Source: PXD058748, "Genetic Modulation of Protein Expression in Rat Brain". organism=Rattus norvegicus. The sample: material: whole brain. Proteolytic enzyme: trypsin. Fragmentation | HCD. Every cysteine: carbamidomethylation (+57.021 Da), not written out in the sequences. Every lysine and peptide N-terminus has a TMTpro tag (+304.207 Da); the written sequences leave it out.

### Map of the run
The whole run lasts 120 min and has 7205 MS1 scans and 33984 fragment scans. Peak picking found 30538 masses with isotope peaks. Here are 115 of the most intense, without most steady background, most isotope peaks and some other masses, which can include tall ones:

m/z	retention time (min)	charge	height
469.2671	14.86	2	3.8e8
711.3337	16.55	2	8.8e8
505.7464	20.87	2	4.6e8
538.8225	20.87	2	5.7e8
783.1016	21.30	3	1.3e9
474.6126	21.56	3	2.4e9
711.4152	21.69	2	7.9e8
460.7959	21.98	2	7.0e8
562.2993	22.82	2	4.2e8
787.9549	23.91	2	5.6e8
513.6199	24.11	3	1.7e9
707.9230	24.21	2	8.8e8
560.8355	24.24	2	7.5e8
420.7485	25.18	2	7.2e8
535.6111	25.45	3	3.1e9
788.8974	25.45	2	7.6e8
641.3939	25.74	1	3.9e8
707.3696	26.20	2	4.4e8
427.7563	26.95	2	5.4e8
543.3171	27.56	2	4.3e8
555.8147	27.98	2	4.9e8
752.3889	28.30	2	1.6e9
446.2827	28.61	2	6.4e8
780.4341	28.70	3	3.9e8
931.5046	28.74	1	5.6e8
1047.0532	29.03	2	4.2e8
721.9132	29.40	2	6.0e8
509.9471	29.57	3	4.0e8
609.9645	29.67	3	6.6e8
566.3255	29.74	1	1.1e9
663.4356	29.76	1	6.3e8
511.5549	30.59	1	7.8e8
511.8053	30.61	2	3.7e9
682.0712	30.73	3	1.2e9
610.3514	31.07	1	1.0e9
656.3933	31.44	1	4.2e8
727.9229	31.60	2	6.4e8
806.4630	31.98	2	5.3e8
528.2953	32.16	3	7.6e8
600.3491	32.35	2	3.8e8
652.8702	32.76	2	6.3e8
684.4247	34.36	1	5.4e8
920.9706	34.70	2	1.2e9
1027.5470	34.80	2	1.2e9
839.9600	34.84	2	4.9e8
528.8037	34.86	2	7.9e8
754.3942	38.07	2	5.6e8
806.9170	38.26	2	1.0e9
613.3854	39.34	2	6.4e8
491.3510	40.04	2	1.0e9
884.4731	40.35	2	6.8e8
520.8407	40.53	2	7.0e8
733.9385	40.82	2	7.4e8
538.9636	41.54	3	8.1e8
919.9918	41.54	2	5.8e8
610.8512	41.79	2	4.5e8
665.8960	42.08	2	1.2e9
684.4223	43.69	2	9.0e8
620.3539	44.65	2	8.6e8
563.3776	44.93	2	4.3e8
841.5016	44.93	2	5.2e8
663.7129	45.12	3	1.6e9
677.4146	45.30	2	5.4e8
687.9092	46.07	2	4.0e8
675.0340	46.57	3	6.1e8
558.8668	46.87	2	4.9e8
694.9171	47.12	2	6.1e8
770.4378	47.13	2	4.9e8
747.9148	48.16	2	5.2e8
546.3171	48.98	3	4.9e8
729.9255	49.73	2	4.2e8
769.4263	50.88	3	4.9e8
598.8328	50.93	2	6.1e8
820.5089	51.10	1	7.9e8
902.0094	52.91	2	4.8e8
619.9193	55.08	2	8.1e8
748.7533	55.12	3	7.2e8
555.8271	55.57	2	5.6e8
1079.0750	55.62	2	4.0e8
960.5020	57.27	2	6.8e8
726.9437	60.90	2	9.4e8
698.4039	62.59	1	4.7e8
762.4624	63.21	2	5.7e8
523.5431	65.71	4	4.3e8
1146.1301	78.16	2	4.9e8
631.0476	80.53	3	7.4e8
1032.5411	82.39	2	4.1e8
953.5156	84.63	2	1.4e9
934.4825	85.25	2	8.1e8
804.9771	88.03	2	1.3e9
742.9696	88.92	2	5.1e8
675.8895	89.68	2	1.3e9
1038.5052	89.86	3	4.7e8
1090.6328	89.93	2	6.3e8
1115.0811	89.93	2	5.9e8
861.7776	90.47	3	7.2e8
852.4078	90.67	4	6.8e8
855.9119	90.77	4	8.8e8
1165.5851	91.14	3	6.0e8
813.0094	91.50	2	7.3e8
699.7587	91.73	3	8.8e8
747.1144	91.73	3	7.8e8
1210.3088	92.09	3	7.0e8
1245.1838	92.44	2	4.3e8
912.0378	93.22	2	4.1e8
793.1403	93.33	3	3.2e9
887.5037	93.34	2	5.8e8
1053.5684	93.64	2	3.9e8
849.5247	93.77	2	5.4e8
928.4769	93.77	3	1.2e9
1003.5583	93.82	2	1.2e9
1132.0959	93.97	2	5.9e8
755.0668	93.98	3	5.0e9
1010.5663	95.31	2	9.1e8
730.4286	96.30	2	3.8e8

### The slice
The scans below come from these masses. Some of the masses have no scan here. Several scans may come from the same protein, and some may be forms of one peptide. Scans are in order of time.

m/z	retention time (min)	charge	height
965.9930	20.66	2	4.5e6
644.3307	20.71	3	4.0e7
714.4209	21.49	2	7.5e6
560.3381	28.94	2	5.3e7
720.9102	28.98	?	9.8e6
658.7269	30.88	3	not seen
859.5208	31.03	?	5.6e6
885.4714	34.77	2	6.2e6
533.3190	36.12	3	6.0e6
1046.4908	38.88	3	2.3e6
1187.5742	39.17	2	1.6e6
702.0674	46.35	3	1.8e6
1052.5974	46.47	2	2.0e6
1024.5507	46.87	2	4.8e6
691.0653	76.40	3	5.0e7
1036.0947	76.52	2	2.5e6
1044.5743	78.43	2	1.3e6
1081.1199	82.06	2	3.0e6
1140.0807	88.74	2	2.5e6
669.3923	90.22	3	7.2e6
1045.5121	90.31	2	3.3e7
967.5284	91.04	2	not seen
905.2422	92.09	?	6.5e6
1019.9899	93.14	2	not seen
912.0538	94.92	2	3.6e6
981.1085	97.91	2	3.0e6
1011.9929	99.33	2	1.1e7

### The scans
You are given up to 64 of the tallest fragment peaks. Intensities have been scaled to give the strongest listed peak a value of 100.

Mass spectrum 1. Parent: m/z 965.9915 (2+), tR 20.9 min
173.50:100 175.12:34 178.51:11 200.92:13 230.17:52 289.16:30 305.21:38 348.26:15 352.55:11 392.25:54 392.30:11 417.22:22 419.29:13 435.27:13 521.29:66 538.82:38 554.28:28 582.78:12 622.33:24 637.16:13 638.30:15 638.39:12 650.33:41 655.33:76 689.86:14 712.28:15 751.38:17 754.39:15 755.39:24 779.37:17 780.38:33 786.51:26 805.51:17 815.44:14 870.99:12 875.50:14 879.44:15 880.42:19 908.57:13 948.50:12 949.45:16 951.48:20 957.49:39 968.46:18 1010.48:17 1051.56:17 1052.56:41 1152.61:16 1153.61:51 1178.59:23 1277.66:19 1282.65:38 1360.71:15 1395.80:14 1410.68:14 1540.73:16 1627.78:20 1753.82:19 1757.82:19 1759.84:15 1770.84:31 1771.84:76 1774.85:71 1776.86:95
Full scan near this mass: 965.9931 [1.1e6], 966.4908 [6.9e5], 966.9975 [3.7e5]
Proposed sequence: SEEETSPLVTHQNR (prob. 99%)
Interpreted peaks: 175.12 (y1) | 289.16 (y2) | 417.22 (y3) | 554.28 (y4) | 655.33 (y5) | 754.39 (y6) | 1051.56 (y9) | 1152.61 (y10) | 1410.68 (y12) | 392.25 (b1) | 521.29 (b2) | 650.33 (b3) | 779.37 (b4) | 880.42 (b5) | 638.30 (y5-NH3) | 949.45 (b6-H2O) | 622.33 (a3) | 751.38 (a4) | 957.49 (parent-NH3^2+) | 305.21 (intact tag)

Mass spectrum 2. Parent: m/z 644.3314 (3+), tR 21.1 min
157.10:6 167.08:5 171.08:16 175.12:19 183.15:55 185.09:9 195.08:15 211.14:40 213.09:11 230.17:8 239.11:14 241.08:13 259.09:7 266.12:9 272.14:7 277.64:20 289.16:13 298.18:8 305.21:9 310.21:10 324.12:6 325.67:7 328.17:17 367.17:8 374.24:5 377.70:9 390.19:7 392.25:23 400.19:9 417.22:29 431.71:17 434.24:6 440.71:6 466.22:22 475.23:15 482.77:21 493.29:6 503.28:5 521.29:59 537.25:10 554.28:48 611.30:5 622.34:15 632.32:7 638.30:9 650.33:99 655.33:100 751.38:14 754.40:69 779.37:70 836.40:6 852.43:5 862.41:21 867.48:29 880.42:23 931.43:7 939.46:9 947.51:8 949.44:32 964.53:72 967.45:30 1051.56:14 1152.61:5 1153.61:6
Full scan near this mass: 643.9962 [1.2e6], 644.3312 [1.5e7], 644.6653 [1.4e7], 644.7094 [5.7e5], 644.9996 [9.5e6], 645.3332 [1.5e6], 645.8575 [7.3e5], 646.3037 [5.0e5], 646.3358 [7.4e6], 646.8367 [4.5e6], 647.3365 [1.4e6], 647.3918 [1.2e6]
Same neutral mass as scan 1, in a different charge state and at about the same time. The peaks in common include that scan's y1, y2, y3, y4, y5, y6, y9 and y10.
Proposed sequence: SEEETSPLVTHQNR (prob. 99%)
Interpreted peaks: 175.12 (y1) | 289.16 (y2) | 417.22 (y3) | 554.28 (y4) | 277.64 (y4^2+) | 655.33 (y5) | 328.17 (y5^2+) | 754.40 (y6) | 377.70 (y6^2+) | 867.48 (y7) | 434.24 (y7^2+) | 964.53 (y8) | 482.77 (y8^2+) | 1051.56 (y9) | 1152.61 (y10) | 392.25 (b1) | 521.29 (b2) | 650.33 (b3) | 779.37 (b4) | 880.42 (b5) | 967.45 (b6) | 272.14 (y2-NH3) | 400.19 (y3-NH3) | 537.25 (y4-NH3) | 638.30 (y5-NH3) | 947.51 (y8-NH3) | 503.28 (b2-H2O) | 632.32 (b3-H2O) | 862.41 (b5-H2O) | 949.44 (b6-H2O) | 493.29 (a2) | 622.34 (a3) | 751.38 (a4) | 852.43 (a5) | 939.46 (a6) | 157.10 (internal-SP-CO) | 167.08 (internal-SP-H2O) | 183.15 (internal-PL-CO) | 185.09 (internal-SP) | 211.14 (internal-PL) | 239.11 (internal-TH) | 241.08 (internal-EE-H2O) | 259.09 (internal-EE) | 266.12 (internal-HQ) | 298.18 (internal-SPL) | 310.21 (internal-PLV) | 367.17 (internal-THQ) | 305.21 (intact tag) | 1153.61 (y10 isotope)

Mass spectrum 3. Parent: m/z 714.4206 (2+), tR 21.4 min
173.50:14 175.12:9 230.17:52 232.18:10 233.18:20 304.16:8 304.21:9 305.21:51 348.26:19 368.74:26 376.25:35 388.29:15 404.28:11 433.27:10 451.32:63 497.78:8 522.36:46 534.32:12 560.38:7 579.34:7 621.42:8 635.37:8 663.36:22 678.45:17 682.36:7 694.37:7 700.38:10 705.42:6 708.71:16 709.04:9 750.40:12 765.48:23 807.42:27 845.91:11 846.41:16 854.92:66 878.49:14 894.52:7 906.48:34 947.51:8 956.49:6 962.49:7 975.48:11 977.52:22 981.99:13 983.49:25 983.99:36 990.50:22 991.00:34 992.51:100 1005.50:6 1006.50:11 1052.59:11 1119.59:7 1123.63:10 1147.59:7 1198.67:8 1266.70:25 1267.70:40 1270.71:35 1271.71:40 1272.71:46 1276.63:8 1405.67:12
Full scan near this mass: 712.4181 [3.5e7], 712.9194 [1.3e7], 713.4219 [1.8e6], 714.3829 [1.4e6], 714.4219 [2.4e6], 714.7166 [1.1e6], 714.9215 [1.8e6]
Proposed sequence: AGTESGVAK (prob. 99%)
Interpreted peaks: 451.32 (y1) | 522.36 (y2) | 621.42 (y3) | 678.45 (y4) | 765.48 (y5) | 894.52 (y6) | 1052.59 (y8) | 376.25 (b1) | 433.27 (b2) | 534.32 (b3) | 663.36 (b4) | 750.40 (b5) | 807.42 (b6) | 906.48 (b7) | 977.52 (b8) | 348.26 (a1) | 635.37 (a4) | 878.49 (a7) | 705.42 (parent-H2O^2+) | 305.21 (intact tag)

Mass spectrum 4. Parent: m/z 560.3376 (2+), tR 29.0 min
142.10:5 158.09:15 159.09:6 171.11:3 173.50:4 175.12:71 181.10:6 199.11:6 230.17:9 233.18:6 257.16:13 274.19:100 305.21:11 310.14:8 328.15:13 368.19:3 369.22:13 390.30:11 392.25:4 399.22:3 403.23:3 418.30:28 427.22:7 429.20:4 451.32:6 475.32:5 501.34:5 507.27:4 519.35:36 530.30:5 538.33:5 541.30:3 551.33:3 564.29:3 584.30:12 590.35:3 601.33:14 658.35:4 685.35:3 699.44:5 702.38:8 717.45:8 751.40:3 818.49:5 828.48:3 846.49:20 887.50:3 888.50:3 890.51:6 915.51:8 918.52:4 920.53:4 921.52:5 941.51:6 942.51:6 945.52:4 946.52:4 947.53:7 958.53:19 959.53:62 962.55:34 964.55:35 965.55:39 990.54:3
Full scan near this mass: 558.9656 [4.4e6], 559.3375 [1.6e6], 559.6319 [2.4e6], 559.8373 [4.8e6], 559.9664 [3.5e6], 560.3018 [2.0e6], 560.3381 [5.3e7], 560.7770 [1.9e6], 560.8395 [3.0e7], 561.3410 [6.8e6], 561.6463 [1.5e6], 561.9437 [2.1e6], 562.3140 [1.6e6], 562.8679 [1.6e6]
Proposed sequence: LTPTEVR (prob. 65%); or something else (prob. 35%)
Interpreted peaks: 175.12 (y1) | 274.19 (y2) | 403.23 (y3) | 601.33 (y5) | 702.38 (y6) | 418.30 (b1) | 519.35 (b2) | 717.45 (b4) | 846.49 (b5) | 158.09 (y1-NH3) | 257.16 (y2-NH3) | 584.30 (y5-NH3) | 685.35 (y6-NH3) | 501.34 (b2-H2O) | 699.44 (b4-H2O) | 828.48 (b5-H2O) | 390.30 (a1) | 818.49 (a5) | 551.33 (parent-H2O^2+) | 171.11 (internal-TP-CO) | 181.10 (internal-TP-H2O) | 199.11 (internal-TP) | 310.14 (internal-PTE-H2O) | 328.15 (internal-PTE) | 427.22 (internal-PTEV) | 429.20 (internal-TPTE) | 305.21 (intact tag)

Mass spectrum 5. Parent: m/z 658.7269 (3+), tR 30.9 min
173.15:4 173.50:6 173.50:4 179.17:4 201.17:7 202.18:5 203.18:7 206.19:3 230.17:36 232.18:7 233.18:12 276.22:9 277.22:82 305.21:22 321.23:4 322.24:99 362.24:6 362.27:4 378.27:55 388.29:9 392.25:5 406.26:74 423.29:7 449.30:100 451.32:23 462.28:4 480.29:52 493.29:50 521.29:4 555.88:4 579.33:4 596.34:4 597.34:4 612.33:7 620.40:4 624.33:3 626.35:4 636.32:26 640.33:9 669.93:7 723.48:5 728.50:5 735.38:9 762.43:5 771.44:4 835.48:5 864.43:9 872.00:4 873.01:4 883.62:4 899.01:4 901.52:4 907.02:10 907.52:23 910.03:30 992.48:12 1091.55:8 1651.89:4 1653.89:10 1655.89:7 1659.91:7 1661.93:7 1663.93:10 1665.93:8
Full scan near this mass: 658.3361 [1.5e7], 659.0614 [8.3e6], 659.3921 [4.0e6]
Proposed sequence: SEDVEQVKK (prob. 99%)
Interpreted peaks: 451.32 (y1) | 883.62 (y2) | 555.88 (y4^2+) | 620.40 (y5^2+) | 669.93 (y6^2+) | 392.25 (b1) | 521.29 (b2) | 636.32 (b3) | 735.38 (b4) | 864.43 (b5) | 992.48 (b6) | 1091.55 (b7) | 762.43 (b8^2+) | 493.29 (a2) | 305.21 (intact tag)

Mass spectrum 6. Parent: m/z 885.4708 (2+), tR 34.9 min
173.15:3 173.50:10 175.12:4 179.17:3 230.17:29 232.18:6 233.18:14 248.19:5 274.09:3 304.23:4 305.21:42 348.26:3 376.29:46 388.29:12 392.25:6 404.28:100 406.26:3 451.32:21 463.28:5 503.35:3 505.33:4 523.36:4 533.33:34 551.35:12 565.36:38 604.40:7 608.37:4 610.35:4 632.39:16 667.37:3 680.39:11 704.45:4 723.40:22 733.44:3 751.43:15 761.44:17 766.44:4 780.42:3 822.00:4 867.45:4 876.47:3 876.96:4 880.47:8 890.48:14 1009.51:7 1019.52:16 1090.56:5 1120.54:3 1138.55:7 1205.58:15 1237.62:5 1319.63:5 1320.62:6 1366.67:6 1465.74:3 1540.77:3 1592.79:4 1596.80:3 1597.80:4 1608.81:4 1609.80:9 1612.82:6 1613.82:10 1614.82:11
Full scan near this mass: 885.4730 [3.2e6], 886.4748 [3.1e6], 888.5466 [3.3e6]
Proposed sequence: VEVEEEADNK (prob. 99%)
Interpreted peaks: 451.32 (y1) | 565.36 (y2) | 680.39 (y3) | 751.43 (y4) | 880.47 (y5) | 1009.51 (y6) | 1138.55 (y7) | 1237.62 (y8) | 1366.67 (y9) | 404.28 (b1) | 533.33 (b2) | 632.39 (b3) | 761.44 (b4) | 890.48 (b5) | 1019.52 (b6) | 1090.56 (b7) | 1205.58 (b8) | 1319.63 (b9) | 1120.54 (y7-H2O) | 376.29 (a1) | 505.33 (a2) | 604.40 (a3) | 733.44 (a4) | 876.47 (parent-H2O^2+) | 876.96 (parent-NH3^2+) | 305.21 (intact tag)

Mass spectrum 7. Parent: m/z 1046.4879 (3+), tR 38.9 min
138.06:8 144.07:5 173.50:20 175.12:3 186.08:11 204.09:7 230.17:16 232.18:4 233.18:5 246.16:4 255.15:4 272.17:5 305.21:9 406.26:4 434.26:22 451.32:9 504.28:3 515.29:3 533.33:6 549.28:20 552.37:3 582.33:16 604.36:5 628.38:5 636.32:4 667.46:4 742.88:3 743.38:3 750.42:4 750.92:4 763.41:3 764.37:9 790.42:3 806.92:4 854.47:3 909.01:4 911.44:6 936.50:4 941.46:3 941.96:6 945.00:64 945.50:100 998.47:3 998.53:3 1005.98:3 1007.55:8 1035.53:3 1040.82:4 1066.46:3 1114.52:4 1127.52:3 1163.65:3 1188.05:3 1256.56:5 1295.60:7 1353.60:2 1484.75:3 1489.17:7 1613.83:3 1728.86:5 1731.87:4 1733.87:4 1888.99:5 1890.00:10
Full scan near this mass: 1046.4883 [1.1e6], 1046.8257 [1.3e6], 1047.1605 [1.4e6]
Proposed sequence: EDSQFSEEGASECVDRPPCTTK (prob. 99%)
Interpreted peaks: 451.32 (y1) | 552.37 (y2) | 1007.55 (y6) | 504.28 (y6^2+) | 1163.65 (y7) | 582.33 (y7^2+) | 941.46 (y14^2+) | 1005.98 (y15^2+) | 434.26 (b1) | 549.28 (b2) | 636.32 (b3) | 764.37 (b4) | 911.44 (b5) | 998.47 (b6) | 1127.52 (b7) | 1256.56 (b8) | 406.26 (a1) | 1040.82 (parent-NH3^3+) | 305.21 (intact tag) | 941.96 (y14^2+ isotope)

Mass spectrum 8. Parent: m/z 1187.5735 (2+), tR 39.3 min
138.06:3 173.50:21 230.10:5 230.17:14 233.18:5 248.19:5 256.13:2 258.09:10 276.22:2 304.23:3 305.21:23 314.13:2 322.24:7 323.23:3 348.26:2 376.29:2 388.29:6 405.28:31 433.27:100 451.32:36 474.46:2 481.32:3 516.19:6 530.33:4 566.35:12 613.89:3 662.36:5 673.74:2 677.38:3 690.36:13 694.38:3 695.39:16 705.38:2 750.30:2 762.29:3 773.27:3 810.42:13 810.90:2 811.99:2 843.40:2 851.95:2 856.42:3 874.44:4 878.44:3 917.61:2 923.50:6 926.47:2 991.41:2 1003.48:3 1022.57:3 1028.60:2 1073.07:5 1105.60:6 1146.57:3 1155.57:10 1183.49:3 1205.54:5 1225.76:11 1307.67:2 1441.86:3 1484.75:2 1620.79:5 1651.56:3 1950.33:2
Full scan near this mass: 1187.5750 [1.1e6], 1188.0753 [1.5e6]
Proposed sequence: QPCPSESDM[+15.9949]VIDEDK (prob. 99%)
Interpreted peaks: 451.32 (y1) | 566.35 (y2) | 695.39 (y3) | 810.42 (y4) | 923.50 (y5) | 1022.57 (y6) | 433.27 (b1) | 530.33 (b2) | 690.36 (b3) | 874.44 (b5) | 1003.48 (b6) | 1205.54 (b8) | 677.38 (y3-H2O) | 1105.60 (y7-CH4SO) | 1307.67 (y9-CH4SO) | 1620.79 (y12-CH4SO) | 405.28 (a1) | 662.36 (a3) | 1155.57 (parent-CH4SO^2+) | 230.10 (internal-PC-CO) | 258.09 (internal-PC) | 314.13 (internal-PSE) | 516.19 (internal-PSESD) | 305.21 (intact tag)

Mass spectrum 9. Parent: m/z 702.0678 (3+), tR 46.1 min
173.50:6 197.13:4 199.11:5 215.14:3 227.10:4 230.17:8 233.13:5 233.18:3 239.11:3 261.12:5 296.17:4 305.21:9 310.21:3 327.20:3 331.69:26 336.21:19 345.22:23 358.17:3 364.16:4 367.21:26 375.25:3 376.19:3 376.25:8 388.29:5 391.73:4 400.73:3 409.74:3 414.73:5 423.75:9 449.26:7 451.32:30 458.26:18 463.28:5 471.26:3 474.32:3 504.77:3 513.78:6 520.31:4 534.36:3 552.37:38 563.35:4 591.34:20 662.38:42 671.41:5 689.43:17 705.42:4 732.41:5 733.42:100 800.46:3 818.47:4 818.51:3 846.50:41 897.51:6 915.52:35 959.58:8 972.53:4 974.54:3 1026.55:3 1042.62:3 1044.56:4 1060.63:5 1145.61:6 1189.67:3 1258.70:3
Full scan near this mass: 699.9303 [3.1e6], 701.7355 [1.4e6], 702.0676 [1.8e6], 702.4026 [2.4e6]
Proposed sequence: ASGAAAIITEPEHTK (prob. 99%)
Interpreted peaks: 451.32 (y1) | 552.37 (y2) | 689.43 (y3) | 345.22 (y3^2+) | 818.47 (y4) | 409.74 (y4^2+) | 915.52 (y5) | 458.26 (y5^2+) | 1044.56 (y6) | 1145.61 (y7) | 1258.70 (y8) | 376.25 (b1) | 463.28 (b2) | 520.31 (b3) | 591.34 (b4) | 662.38 (b5) | 733.42 (b6) | 846.50 (b7) | 959.58 (b8) | 1060.63 (b9) | 1189.67 (b10) | 534.36 (y2-H2O) | 671.41 (y3-H2O) | 336.21 (y3-H2O^2+) | 800.46 (y4-H2O) | 400.73 (y4-H2O^2+) | 897.51 (y5-H2O) | 449.26 (y5-H2O^2+) | 1026.55 (y6-H2O) | 513.78 (y6-H2O^2+) | 1042.62 (b9-H2O) | 563.35 (a4) | 705.42 (a6) | 818.51 (a7) | 197.13 (internal-IT-H2O) | 199.11 (internal-EP-CO) | 215.14 (internal-IT) | 227.10 (internal-EP) | 239.11 (internal-HT) | 327.20 (internal-AAAI) | 364.16 (internal-PEH) | 305.21 (intact tag)

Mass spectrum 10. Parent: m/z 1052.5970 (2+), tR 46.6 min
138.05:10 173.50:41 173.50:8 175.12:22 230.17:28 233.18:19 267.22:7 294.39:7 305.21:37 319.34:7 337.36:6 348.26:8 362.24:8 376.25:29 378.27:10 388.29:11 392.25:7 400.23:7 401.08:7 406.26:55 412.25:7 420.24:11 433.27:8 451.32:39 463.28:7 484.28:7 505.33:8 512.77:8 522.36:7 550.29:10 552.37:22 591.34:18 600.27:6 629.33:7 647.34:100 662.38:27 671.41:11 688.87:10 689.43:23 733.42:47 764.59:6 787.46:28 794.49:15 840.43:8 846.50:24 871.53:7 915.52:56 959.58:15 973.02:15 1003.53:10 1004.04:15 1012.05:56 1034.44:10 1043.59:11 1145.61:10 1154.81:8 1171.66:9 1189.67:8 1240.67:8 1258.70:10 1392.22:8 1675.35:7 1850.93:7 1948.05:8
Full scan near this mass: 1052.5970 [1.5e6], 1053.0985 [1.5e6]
Same neutral mass as scan 9, at another charge and at about the same time. The peaks in common include scan 9's b8, b10, y1, y2, y3, y5, y7 and y8.
Proposed sequence: ASGAAAIITEPEHTK (prob. 99%)
Interpreted peaks: 451.32 (y1) | 552.37 (y2) | 689.43 (y3) | 915.52 (y5) | 1145.61 (y7) | 1258.70 (y8) | 376.25 (b1) | 463.28 (b2) | 591.34 (b4) | 662.38 (b5) | 733.42 (b6) | 846.50 (b7) | 959.58 (b8) | 1189.67 (b10) | 671.41 (y3-H2O) | 1171.66 (b10-H2O) | 348.26 (a1) | 1043.59 (parent-H2O^2+) | 305.21 (intact tag)

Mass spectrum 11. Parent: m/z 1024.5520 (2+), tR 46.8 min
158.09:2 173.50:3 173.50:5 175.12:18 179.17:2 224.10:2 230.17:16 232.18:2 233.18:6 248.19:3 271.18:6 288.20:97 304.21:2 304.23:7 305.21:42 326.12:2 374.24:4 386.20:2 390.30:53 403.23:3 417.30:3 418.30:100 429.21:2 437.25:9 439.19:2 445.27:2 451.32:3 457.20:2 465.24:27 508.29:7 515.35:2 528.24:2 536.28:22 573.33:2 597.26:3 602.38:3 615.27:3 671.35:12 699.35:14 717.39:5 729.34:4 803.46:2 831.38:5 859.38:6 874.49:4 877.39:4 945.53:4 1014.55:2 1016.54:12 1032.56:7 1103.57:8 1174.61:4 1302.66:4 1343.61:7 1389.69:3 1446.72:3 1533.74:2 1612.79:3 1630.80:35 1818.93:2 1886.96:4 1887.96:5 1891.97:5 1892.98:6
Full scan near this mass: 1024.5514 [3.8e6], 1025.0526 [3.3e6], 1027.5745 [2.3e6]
Proposed sequence: LPSGSGAASPTTGSAVDIR (prob. 99%)
Interpreted peaks: 175.12 (y1) | 288.20 (y2) | 403.23 (y3) | 573.33 (y5) | 717.39 (y7) | 1016.54 (y10) | 1103.57 (y11) | 1174.61 (y12) | 1302.66 (y14) | 1389.69 (y15) | 1446.72 (y16) | 1533.74 (y17) | 1630.80 (y18) | 418.30 (b1) | 515.35 (b2) | 602.38 (b3) | 803.46 (b6) | 874.49 (b7) | 945.53 (b8) | 1032.56 (b9) | 158.09 (y1-NH3) | 271.18 (y2-NH3) | 386.20 (y3-NH3) | 1612.79 (y18-H2O) | 1014.55 (b9-H2O) | 390.30 (a1) | 457.20 (internal-PSGSGA) | 305.21 (intact tag)

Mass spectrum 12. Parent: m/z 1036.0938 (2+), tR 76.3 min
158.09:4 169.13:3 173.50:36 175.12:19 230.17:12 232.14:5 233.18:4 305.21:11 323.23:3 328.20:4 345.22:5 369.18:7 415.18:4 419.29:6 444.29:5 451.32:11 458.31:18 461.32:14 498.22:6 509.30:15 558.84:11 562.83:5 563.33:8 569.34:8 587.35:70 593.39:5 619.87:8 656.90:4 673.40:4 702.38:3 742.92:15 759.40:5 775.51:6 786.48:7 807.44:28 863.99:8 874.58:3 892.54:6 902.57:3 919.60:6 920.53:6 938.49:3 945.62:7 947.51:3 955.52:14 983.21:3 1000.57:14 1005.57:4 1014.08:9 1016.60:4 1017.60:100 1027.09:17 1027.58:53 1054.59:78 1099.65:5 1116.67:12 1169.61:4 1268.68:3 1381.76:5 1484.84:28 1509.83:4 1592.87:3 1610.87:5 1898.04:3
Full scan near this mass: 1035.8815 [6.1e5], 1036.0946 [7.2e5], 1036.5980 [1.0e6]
Proposed sequence: RTGAIVDVPVGDELLGR (prob. 99%)
Interpreted peaks: 175.12 (y1) | 232.14 (y2) | 345.22 (y3) | 458.31 (y4) | 587.35 (y5) | 702.38 (y6) | 759.40 (y7) | 955.52 (y9) | 1054.59 (y10) | 1169.61 (y11) | 1268.68 (y12) | 1381.76 (y13) | 1509.83 (y15) | 1610.87 (y16) | 461.32 (b1) | 902.57 (b6) | 1017.60 (b7) | 1116.67 (b8) | 558.84 (b8^2+) | 656.90 (b10^2+) | 1484.84 (b12) | 742.92 (b12^2+) | 807.44 (b13^2+) | 863.99 (b14^2+) | 920.53 (b15^2+) | 158.09 (y1-NH3) | 328.20 (y3-NH3) | 569.34 (y5-H2O) | 938.49 (y9-NH3) | 1592.87 (y16-H2O) | 673.40 (b4-NH3) | 786.48 (b5-NH3) | 1000.57 (b7-NH3) | 1099.65 (b8-NH3) | 874.58 (a6) | 1027.09 (parent-H2O^2+) | 1027.58 (parent-NH3^2+) | 369.18 (internal-PVGD) | 415.18 (internal-GDEL) | 498.22 (internal-PVGDE) | 305.21 (intact tag)

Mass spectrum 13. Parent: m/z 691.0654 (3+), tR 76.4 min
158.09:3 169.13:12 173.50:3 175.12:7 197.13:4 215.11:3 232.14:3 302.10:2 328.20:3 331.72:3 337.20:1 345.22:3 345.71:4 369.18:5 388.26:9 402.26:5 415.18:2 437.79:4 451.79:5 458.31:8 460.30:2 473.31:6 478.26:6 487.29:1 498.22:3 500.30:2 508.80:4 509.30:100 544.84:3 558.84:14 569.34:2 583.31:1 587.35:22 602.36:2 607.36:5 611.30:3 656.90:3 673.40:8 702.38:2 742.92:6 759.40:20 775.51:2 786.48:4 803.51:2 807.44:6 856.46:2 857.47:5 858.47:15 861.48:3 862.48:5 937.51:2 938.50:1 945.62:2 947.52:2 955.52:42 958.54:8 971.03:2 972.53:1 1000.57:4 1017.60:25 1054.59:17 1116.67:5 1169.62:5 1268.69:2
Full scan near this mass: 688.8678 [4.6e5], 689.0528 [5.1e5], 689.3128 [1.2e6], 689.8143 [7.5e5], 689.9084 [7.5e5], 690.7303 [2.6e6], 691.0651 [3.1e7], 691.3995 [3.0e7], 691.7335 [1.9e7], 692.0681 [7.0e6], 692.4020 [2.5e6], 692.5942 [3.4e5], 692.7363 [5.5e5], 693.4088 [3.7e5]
The same neutral mass as scan 12, at another charge and at about the same time. Recurring here: that scan's y4, y5, y6, y7, y9, y10, y11 and y12.
Proposed sequence: RTGAIVDVPVGDELLGR (prob. 99%)
Interpreted peaks: 175.12 (y1) | 232.14 (y2) | 345.22 (y3) | 458.31 (y4) | 587.35 (y5) | 702.38 (y6) | 759.40 (y7) | 858.47 (y8) | 955.52 (y9) | 478.26 (y9^2+) | 1054.59 (y10) | 1169.62 (y11) | 1268.69 (y12) | 345.71 (b4^2+) | 803.51 (b5) | 402.26 (b5^2+) | 451.79 (b6^2+) | 1017.60 (b7) | 509.30 (b7^2+) | 1116.67 (b8) | 558.84 (b8^2+) | 607.36 (b9^2+) | 656.90 (b10^2+) | 742.92 (b12^2+) | 807.44 (b13^2+) | 158.09 (y1-NH3) | 215.11 (y2-NH3) | 328.20 (y3-NH3) | 569.34 (y5-H2O) | 937.51 (y9-H2O) | 938.50 (y9-NH3) | 602.36 (b3-NH3) | 673.40 (b4-NH3) | 337.20 (b4-NH3^2+) | 786.48 (b5-NH3) | 1000.57 (b7-NH3) | 500.30 (b7-H2O^2+) | 775.51 (a5) | 169.13 (internal-VP-CO) | 197.13 (internal-VP) | 302.10 (internal-GDE) | 369.18 (internal-PVGD) | 415.18 (internal-GDEL) | 498.22 (internal-PVGDE) | 611.30 (internal-PVGDEL)

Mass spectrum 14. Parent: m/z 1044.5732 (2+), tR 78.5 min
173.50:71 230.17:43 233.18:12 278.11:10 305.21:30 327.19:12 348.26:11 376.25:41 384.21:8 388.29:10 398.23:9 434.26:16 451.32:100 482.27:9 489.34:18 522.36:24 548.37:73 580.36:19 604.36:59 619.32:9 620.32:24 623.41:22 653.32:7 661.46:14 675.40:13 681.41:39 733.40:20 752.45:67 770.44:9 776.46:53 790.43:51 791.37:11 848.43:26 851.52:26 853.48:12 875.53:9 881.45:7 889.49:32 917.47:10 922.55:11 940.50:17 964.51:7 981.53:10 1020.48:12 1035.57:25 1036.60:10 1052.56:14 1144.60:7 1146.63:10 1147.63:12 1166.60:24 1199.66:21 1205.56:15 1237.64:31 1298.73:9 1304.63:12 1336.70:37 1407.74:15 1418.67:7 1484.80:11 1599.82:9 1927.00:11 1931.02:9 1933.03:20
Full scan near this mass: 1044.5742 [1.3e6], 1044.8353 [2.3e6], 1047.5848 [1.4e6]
Proposed sequence: ALDADVYNAVATEK (prob. 99%)
Interpreted peaks: 451.32 (y1) | 580.36 (y2) | 681.41 (y3) | 752.45 (y4) | 851.52 (y5) | 922.55 (y6) | 1036.60 (y7) | 1199.66 (y8) | 1298.73 (y9) | 1484.80 (y11) | 1599.82 (y12) | 376.25 (b1) | 489.34 (b2) | 604.36 (b3) | 675.40 (b4) | 790.43 (b5) | 889.49 (b6) | 1052.56 (b7) | 1166.60 (b8) | 1237.64 (b9) | 1336.70 (b10) | 1407.74 (b11) | 348.26 (a1) | 1035.57 (parent-H2O^2+) | 278.11 (internal-YN) | 305.21 (intact tag)

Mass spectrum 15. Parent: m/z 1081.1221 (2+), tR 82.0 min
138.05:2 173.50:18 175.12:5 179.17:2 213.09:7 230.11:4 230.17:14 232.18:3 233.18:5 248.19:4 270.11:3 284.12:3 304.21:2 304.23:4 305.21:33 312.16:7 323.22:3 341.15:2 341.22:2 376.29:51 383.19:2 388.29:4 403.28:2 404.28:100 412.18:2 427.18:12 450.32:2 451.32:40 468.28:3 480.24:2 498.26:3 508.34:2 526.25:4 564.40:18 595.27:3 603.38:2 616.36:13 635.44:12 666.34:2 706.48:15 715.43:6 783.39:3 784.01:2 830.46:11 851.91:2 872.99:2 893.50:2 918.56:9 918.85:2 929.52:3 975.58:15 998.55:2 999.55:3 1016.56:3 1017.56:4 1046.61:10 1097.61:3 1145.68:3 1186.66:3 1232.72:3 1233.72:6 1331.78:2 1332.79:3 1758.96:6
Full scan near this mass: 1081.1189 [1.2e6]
Proposed sequence: VPDVDVSVAGPDAALK (prob. 99%)
Interpreted peaks: 451.32 (y1) | 564.40 (y2) | 635.44 (y3) | 706.48 (y4) | 918.56 (y6) | 975.58 (y7) | 1046.61 (y8) | 1145.68 (y9) | 1232.72 (y10) | 1331.78 (y11) | 404.28 (b1) | 616.36 (b3) | 715.43 (b4) | 830.46 (b5) | 929.52 (b6) | 1016.56 (b7) | 1186.66 (b9) | 998.55 (b7-H2O) | 1097.61 (b8-H2O) | 376.29 (a1) | 213.09 (internal-PD) | 270.11 (internal-GPD) | 284.12 (internal-PDA) | 312.16 (internal-PDV) | 341.15 (internal-AGPD) | 427.18 (internal-PDVD) | 526.25 (internal-PDVDV) | 305.21 (intact tag) | 1017.56 (b7 isotope)

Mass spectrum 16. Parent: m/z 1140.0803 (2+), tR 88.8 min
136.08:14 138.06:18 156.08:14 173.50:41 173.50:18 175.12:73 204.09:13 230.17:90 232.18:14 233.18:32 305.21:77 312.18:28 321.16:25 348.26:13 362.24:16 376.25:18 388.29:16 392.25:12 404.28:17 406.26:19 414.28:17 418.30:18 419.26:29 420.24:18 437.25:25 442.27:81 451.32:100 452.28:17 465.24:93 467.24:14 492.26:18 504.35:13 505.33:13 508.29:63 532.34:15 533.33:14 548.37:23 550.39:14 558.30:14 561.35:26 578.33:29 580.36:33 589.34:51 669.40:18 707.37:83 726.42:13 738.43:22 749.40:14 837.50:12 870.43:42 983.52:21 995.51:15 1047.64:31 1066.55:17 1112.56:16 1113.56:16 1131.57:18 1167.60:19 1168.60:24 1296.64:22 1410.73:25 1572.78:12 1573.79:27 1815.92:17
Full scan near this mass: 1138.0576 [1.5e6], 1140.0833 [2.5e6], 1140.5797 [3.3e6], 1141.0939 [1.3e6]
Proposed sequence: CIEYIEATGLSTEGIYR (prob. 99%)
Interpreted peaks: 175.12 (y1) | 508.29 (y4) | 995.51 (y9) | 1167.60 (y11) | 1296.64 (y12) | 1572.78 (y14) | 465.24 (b1) | 578.33 (b2) | 707.37 (b3) | 870.43 (b4) | 983.52 (b5) | 1112.56 (b6) | 321.16 (y2-NH3) | 437.25 (a1) | 1131.57 (parent-NH3^2+) | 136.08 (imm. Y) | 305.21 (intact tag) | 1113.56 (b6 isotope) | 1168.60 (y11 isotope)

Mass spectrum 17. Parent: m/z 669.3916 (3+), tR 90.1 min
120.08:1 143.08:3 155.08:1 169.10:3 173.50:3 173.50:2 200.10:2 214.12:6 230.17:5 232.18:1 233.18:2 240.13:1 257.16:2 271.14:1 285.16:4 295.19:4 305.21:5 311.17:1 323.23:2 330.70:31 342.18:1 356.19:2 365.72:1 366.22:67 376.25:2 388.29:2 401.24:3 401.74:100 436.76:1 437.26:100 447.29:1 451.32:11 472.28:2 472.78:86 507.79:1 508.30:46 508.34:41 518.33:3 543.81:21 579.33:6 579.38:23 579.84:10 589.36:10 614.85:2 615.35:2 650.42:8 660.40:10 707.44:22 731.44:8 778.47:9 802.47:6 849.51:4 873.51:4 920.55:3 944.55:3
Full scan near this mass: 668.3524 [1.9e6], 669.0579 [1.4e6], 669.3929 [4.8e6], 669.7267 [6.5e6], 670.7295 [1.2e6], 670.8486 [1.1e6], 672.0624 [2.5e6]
Proposed sequence: AAAAAAAAAAAAAAGAAGK (prob. 99%)
Interpreted peaks: 451.32 (y1) | 508.34 (y2) | 579.38 (y3) | 650.42 (y4) | 707.44 (y5) | 778.47 (y6) | 849.51 (y7) | 920.55 (y8) | 376.25 (b1) | 447.29 (b2) | 518.33 (b3) | 589.36 (b4) | 660.40 (b5) | 731.44 (b6) | 802.47 (b7) | 873.51 (b8) | 944.55 (b9) | 200.10 (internal-AAG) | 214.12 (internal-AAA) | 271.14 (internal-AAAG) | 285.16 (internal-AAAA) | 305.21 (intact tag)

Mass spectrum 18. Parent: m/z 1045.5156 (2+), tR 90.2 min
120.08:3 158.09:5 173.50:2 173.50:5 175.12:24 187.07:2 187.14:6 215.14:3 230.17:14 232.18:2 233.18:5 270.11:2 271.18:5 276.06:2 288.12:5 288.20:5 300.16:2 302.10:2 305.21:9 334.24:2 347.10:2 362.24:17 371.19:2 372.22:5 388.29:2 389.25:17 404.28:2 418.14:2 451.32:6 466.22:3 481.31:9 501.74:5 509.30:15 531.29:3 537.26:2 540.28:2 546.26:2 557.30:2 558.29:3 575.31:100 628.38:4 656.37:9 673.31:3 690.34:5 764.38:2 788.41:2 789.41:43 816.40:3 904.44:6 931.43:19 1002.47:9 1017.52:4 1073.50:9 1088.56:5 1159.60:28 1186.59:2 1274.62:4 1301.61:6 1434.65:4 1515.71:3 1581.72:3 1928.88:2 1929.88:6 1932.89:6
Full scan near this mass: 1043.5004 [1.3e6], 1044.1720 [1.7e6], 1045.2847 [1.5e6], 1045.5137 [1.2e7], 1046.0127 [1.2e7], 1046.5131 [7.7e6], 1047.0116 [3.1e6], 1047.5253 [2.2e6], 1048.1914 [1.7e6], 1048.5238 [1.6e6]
Proposed sequence: GFFCDAALDVDGETLR (prob. 99%)
Interpreted peaks: 175.12 (y1) | 288.20 (y2) | 389.25 (y3) | 575.31 (y5) | 690.34 (y6) | 789.41 (y7) | 904.44 (y8) | 1017.52 (y9) | 1088.56 (y10) | 1159.60 (y11) | 1274.62 (y12) | 1434.65 (y13) | 1581.72 (y14) | 362.24 (b1) | 509.30 (b2) | 656.37 (b3) | 816.40 (b4) | 931.43 (b5) | 1002.47 (b6) | 1073.50 (b7) | 1186.59 (b8) | 1301.61 (b9) | 1515.71 (b11) | 158.09 (y1-NH3) | 271.18 (y2-NH3) | 372.22 (y3-NH3) | 557.30 (y5-H2O) | 558.29 (y5-NH3) | 673.31 (y6-NH3) | 334.24 (a1) | 481.31 (a2) | 628.38 (a3) | 788.41 (a4) | 187.07 (internal-DA) | 187.14 (internal-TL-CO) | 215.14 (internal-TL) | 270.11 (internal-GET-H2O) | 276.06 (internal-CD) | 288.12 (internal-GET) | 300.16 (internal-ALD) | 302.10 (internal-DGE) | 347.10 (internal-CDA) | 371.19 (internal-DAAL) | 418.14 (internal-CDAA) | 120.08 (imm. F) | 305.21 (intact tag)

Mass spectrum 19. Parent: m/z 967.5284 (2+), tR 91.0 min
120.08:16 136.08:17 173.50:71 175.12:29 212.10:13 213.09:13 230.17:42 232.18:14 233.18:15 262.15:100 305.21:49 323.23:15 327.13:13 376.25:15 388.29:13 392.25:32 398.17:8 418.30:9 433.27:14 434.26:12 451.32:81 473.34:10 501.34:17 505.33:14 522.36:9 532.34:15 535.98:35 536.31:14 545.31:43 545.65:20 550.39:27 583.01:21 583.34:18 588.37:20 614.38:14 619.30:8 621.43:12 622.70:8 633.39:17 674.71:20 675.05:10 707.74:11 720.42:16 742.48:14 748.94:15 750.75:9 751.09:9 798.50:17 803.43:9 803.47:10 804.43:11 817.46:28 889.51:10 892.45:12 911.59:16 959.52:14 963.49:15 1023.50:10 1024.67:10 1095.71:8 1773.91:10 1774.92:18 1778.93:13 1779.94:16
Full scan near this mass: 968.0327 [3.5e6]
Proposed sequence: SLQQQLEALELDSR (prob. 99%)
Interpreted peaks: 175.12 (y1) | 262.15 (y2) | 619.30 (y5) | 803.43 (y7) | 392.25 (b1) | 505.33 (b2) | 633.39 (b3) | 889.51 (b5) | 305.21 (intact tag)

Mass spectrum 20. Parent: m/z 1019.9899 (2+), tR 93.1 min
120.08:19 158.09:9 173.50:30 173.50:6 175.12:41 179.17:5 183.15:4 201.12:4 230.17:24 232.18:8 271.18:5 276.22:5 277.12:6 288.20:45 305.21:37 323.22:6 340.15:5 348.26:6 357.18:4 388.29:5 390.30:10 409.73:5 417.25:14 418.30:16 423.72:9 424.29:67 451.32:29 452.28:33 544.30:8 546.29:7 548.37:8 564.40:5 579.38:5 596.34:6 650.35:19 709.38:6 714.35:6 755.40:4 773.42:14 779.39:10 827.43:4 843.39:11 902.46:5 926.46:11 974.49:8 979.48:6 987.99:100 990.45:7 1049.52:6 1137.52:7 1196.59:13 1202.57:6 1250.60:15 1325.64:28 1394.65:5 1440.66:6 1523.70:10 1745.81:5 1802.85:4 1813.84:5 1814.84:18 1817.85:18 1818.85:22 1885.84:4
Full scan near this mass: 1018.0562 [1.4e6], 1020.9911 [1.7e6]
Proposed sequence: FM[+15.9949]DEFFEQVEEIR (prob. 99%)
Interpreted peaks: 175.12 (y1) | 288.20 (y2) | 417.25 (y3) | 546.29 (y4) | 773.42 (y6) | 902.46 (y7) | 1049.52 (y8) | 1196.59 (y9) | 1325.64 (y10) | 1440.66 (y11) | 452.28 (b1) | 714.35 (b3) | 843.39 (b4) | 990.45 (b5) | 1137.52 (b6) | 158.09 (y1-NH3) | 271.18 (y2-NH3) | 755.40 (y6-H2O) | 1523.70 (y12-CH4SO) | 650.35 (b3-CH4SO) | 779.39 (b4-CH4SO) | 926.46 (b5-CH4SO) | 1202.57 (b7-CH4SO) | 424.29 (a1) | 987.99 (parent-CH4SO^2+) | 357.18 (internal-EQV) | 120.08 (imm. F) | 305.21 (intact tag)

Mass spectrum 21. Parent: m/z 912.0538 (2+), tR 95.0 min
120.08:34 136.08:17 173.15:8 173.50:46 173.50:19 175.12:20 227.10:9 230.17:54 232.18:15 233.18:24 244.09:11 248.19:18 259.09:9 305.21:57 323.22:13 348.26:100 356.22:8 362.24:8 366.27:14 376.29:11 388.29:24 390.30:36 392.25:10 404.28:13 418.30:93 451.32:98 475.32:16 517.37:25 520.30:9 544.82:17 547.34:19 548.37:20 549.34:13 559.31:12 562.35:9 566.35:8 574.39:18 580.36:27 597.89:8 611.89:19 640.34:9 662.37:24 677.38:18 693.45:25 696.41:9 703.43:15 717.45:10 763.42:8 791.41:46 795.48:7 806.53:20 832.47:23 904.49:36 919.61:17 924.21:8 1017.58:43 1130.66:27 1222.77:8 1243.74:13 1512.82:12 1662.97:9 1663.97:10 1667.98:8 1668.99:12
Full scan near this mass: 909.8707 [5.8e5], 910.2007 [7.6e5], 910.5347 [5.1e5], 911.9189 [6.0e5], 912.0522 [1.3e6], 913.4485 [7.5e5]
Proposed sequence: LEDEILLLEK (prob. 99%)
Interpreted peaks: 451.32 (y1) | 580.36 (y2) | 693.45 (y3) | 806.53 (y4) | 919.61 (y5) | 418.30 (b1) | 547.34 (b2) | 662.37 (b3) | 791.41 (b4) | 904.49 (b5) | 1017.58 (b6) | 1130.66 (b7) | 1243.74 (b8) | 562.35 (y2-H2O) | 390.30 (a1) | 763.42 (a4) | 356.22 (internal-EIL) | 305.21 (intact tag)

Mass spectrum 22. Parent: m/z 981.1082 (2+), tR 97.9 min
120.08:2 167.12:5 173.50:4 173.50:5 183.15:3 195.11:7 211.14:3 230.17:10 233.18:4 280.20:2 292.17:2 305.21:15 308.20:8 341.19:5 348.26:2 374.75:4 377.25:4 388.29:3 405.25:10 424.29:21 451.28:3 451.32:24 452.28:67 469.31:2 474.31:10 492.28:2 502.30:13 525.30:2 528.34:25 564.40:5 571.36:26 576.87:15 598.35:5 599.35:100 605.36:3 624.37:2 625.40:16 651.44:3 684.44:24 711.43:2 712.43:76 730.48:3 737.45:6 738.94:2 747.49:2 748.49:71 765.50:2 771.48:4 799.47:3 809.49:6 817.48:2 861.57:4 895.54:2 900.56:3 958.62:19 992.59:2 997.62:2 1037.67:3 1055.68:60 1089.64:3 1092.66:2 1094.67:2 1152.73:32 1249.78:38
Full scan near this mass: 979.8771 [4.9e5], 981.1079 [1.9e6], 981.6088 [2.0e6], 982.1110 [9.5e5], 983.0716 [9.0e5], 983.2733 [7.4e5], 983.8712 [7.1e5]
Proposed sequence: FFLPPPPLPSLK (prob. 99%)
Interpreted peaks: 451.32 (y1) | 564.40 (y2) | 651.44 (y3) | 748.49 (y4) | 861.57 (y5) | 958.62 (y6) | 1055.68 (y7) | 528.34 (y7^2+) | 1152.73 (y8) | 576.87 (y8^2+) | 1249.78 (y9) | 625.40 (y9^2+) | 452.28 (b1) | 599.35 (b2) | 712.43 (b3) | 809.49 (b4) | 730.48 (y4-H2O) | 1037.67 (y7-H2O) | 424.29 (a1) | 571.36 (a2) | 684.44 (a3) | 167.12 (internal-PP-CO) | 183.15 (internal-LP-CO) | 195.11 (internal-PP) | 211.14 (internal-LP) | 292.17 (internal-PPP) | 308.20 (internal-LPP) | 405.25 (internal-LPPP) | 492.28 (internal-PPLPS) | 502.30 (internal-PPPPL) | 605.36 (internal-PPLPSL) | 120.08 (imm. F) | 305.21 (intact tag)

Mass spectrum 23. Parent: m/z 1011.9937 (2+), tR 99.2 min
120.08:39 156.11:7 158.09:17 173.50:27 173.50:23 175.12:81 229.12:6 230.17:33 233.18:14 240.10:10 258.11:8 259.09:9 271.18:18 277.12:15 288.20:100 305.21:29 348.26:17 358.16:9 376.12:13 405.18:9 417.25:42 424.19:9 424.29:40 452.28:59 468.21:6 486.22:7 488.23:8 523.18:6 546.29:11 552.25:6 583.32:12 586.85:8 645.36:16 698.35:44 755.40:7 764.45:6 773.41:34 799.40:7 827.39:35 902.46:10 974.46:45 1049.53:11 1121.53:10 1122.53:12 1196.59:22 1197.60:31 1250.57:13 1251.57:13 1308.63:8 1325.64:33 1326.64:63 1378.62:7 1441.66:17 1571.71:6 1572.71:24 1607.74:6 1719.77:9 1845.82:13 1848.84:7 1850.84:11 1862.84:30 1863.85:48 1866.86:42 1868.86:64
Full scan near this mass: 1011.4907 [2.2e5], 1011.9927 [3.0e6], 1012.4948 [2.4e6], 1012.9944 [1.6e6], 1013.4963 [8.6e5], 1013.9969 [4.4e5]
Relative to scan 20, the neutral mass is about 15.99 Da lighter. The peaks in common include scan 20's y2, y3, y4, y6, y7, y8, y9 and y10. Shifted by that mass: that scan's b3 to 698.35, b4 to 827.39, b5 to 974.46, b6 to 1121.53.
Proposed sequence: FMDEFFEQVEEIR (prob. 99%)
Interpreted peaks: 175.12 (y1) | 288.20 (y2) | 417.25 (y3) | 546.29 (y4) | 645.36 (y5) | 773.41 (y6) | 902.46 (y7) | 1049.53 (y8) | 1196.59 (y9) | 1325.64 (y10) | 1571.71 (y12) | 452.28 (b1) | 583.32 (b2) | 698.35 (b3) | 827.39 (b4) | 974.46 (b5) | 1121.53 (b6) | 1250.57 (b7) | 1378.62 (b8) | 158.09 (y1-NH3) | 271.18 (y2-NH3) | 755.40 (y6-H2O) | 424.29 (a1) | 799.40 (a4) | 229.12 (internal-VE) | 240.10 (internal-EQ-H2O) | 258.11 (internal-EQ) | 259.09 (internal-EE) | 277.12 (internal-EF) | 358.16 (internal-VEE) | 376.12 (internal-MDE) | 405.18 (internal-FEQ) | 424.19 (internal-EFF) | 486.22 (internal-EQVE) | 523.18 (internal-MDEF) | 552.25 (internal-FFEQ) | 120.08 (imm. F) | 305.21 (intact tag) | 1122.53 (b6 isotope) | 1197.60 (y9 isotope) | 1251.57 (b7 isotope)

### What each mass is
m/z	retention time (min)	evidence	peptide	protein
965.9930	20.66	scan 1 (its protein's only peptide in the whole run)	SEEETSPLVTHQNR	Slc1a4 (rests on one peptide)
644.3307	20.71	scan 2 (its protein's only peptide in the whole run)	SEEETSPLVTHQNR	Slc1a4 (rests on one peptide)
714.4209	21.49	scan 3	AGTESGVAK	Slc12a2
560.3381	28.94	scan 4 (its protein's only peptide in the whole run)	LTPTEVR (uncertain)	Psma2, if the peptide is right (rests on one peptide)
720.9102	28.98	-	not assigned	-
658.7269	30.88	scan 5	SEDVEQVKK	Stx1b
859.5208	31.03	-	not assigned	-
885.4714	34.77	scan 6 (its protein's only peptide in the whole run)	VEVEEEADNK	Hmgn5 (rests on one peptide)
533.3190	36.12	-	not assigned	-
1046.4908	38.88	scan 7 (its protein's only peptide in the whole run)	EDSQFSEEGASECVDRPPCTTK	Elapor2 (rests on one peptide)
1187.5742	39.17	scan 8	QPCPSESDM[+15.9949]VIDEDK	Psip1
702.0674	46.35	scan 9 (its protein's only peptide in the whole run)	ASGAAAIITEPEHTK	Rcc2 (rests on one peptide)
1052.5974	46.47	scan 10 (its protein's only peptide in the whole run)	ASGAAAIITEPEHTK	Rcc2 (rests on one peptide)
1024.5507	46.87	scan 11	LPSGSGAASPTTGSAVDIR	Ahnak
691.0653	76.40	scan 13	RTGAIVDVPVGDELLGR	Atp5f1a
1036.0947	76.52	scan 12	RTGAIVDVPVGDELLGR	Atp5f1a
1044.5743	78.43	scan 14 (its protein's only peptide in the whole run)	ALDADVYNAVATEK	RNA ligase 1 (Q6AXM9) (rests on one peptide)
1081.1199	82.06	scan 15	VPDVDVSVAGPDAALK	Ahnak
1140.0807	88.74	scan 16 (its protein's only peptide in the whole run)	CIEYIEATGLSTEGIYR	Arhgap35 (rests on one peptide)
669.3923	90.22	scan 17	AAAAAAAAAAAAAAGAAGK	Slc12a2
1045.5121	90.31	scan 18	GFFCDAALDVDGETLR	Icam5
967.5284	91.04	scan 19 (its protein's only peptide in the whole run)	SLQQQLEALELDSR	Ccdc141 (rests on one peptide)
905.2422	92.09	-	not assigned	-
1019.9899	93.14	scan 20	FM[+15.9949]DEFFEQVEEIR	Stx1b (or a close relative)
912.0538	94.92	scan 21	LEDEILLLEK	Mia2
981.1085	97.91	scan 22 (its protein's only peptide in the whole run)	FFLPPPPLPSLK	Serac1 (rests on one peptide)
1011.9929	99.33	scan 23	FMDEFFEQVEEIR	Stx1b (or a close relative)

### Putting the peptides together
- Scans 3 and 17: 2 peptides of Solute carrier family 12 member 2 (Slc12a2, E9PTX9). These scans cover residues 89-107 and 115-123 of its 1203 residues.
- Scans 5, 20 and 23: 2 peptides of Syntaxin-1B (Stx1b, P61265). These scans cover residues 28-40 and 47-55 of its 288 residues. 1 of the peptides could also come from a close relative.
- Scans 11 and 15: 2 peptides of AHNAK nucleoprotein (Ahnak, A0ABK0LFP9). These scans cover residues 244-262 and 4859-4874 of its 5678 residues.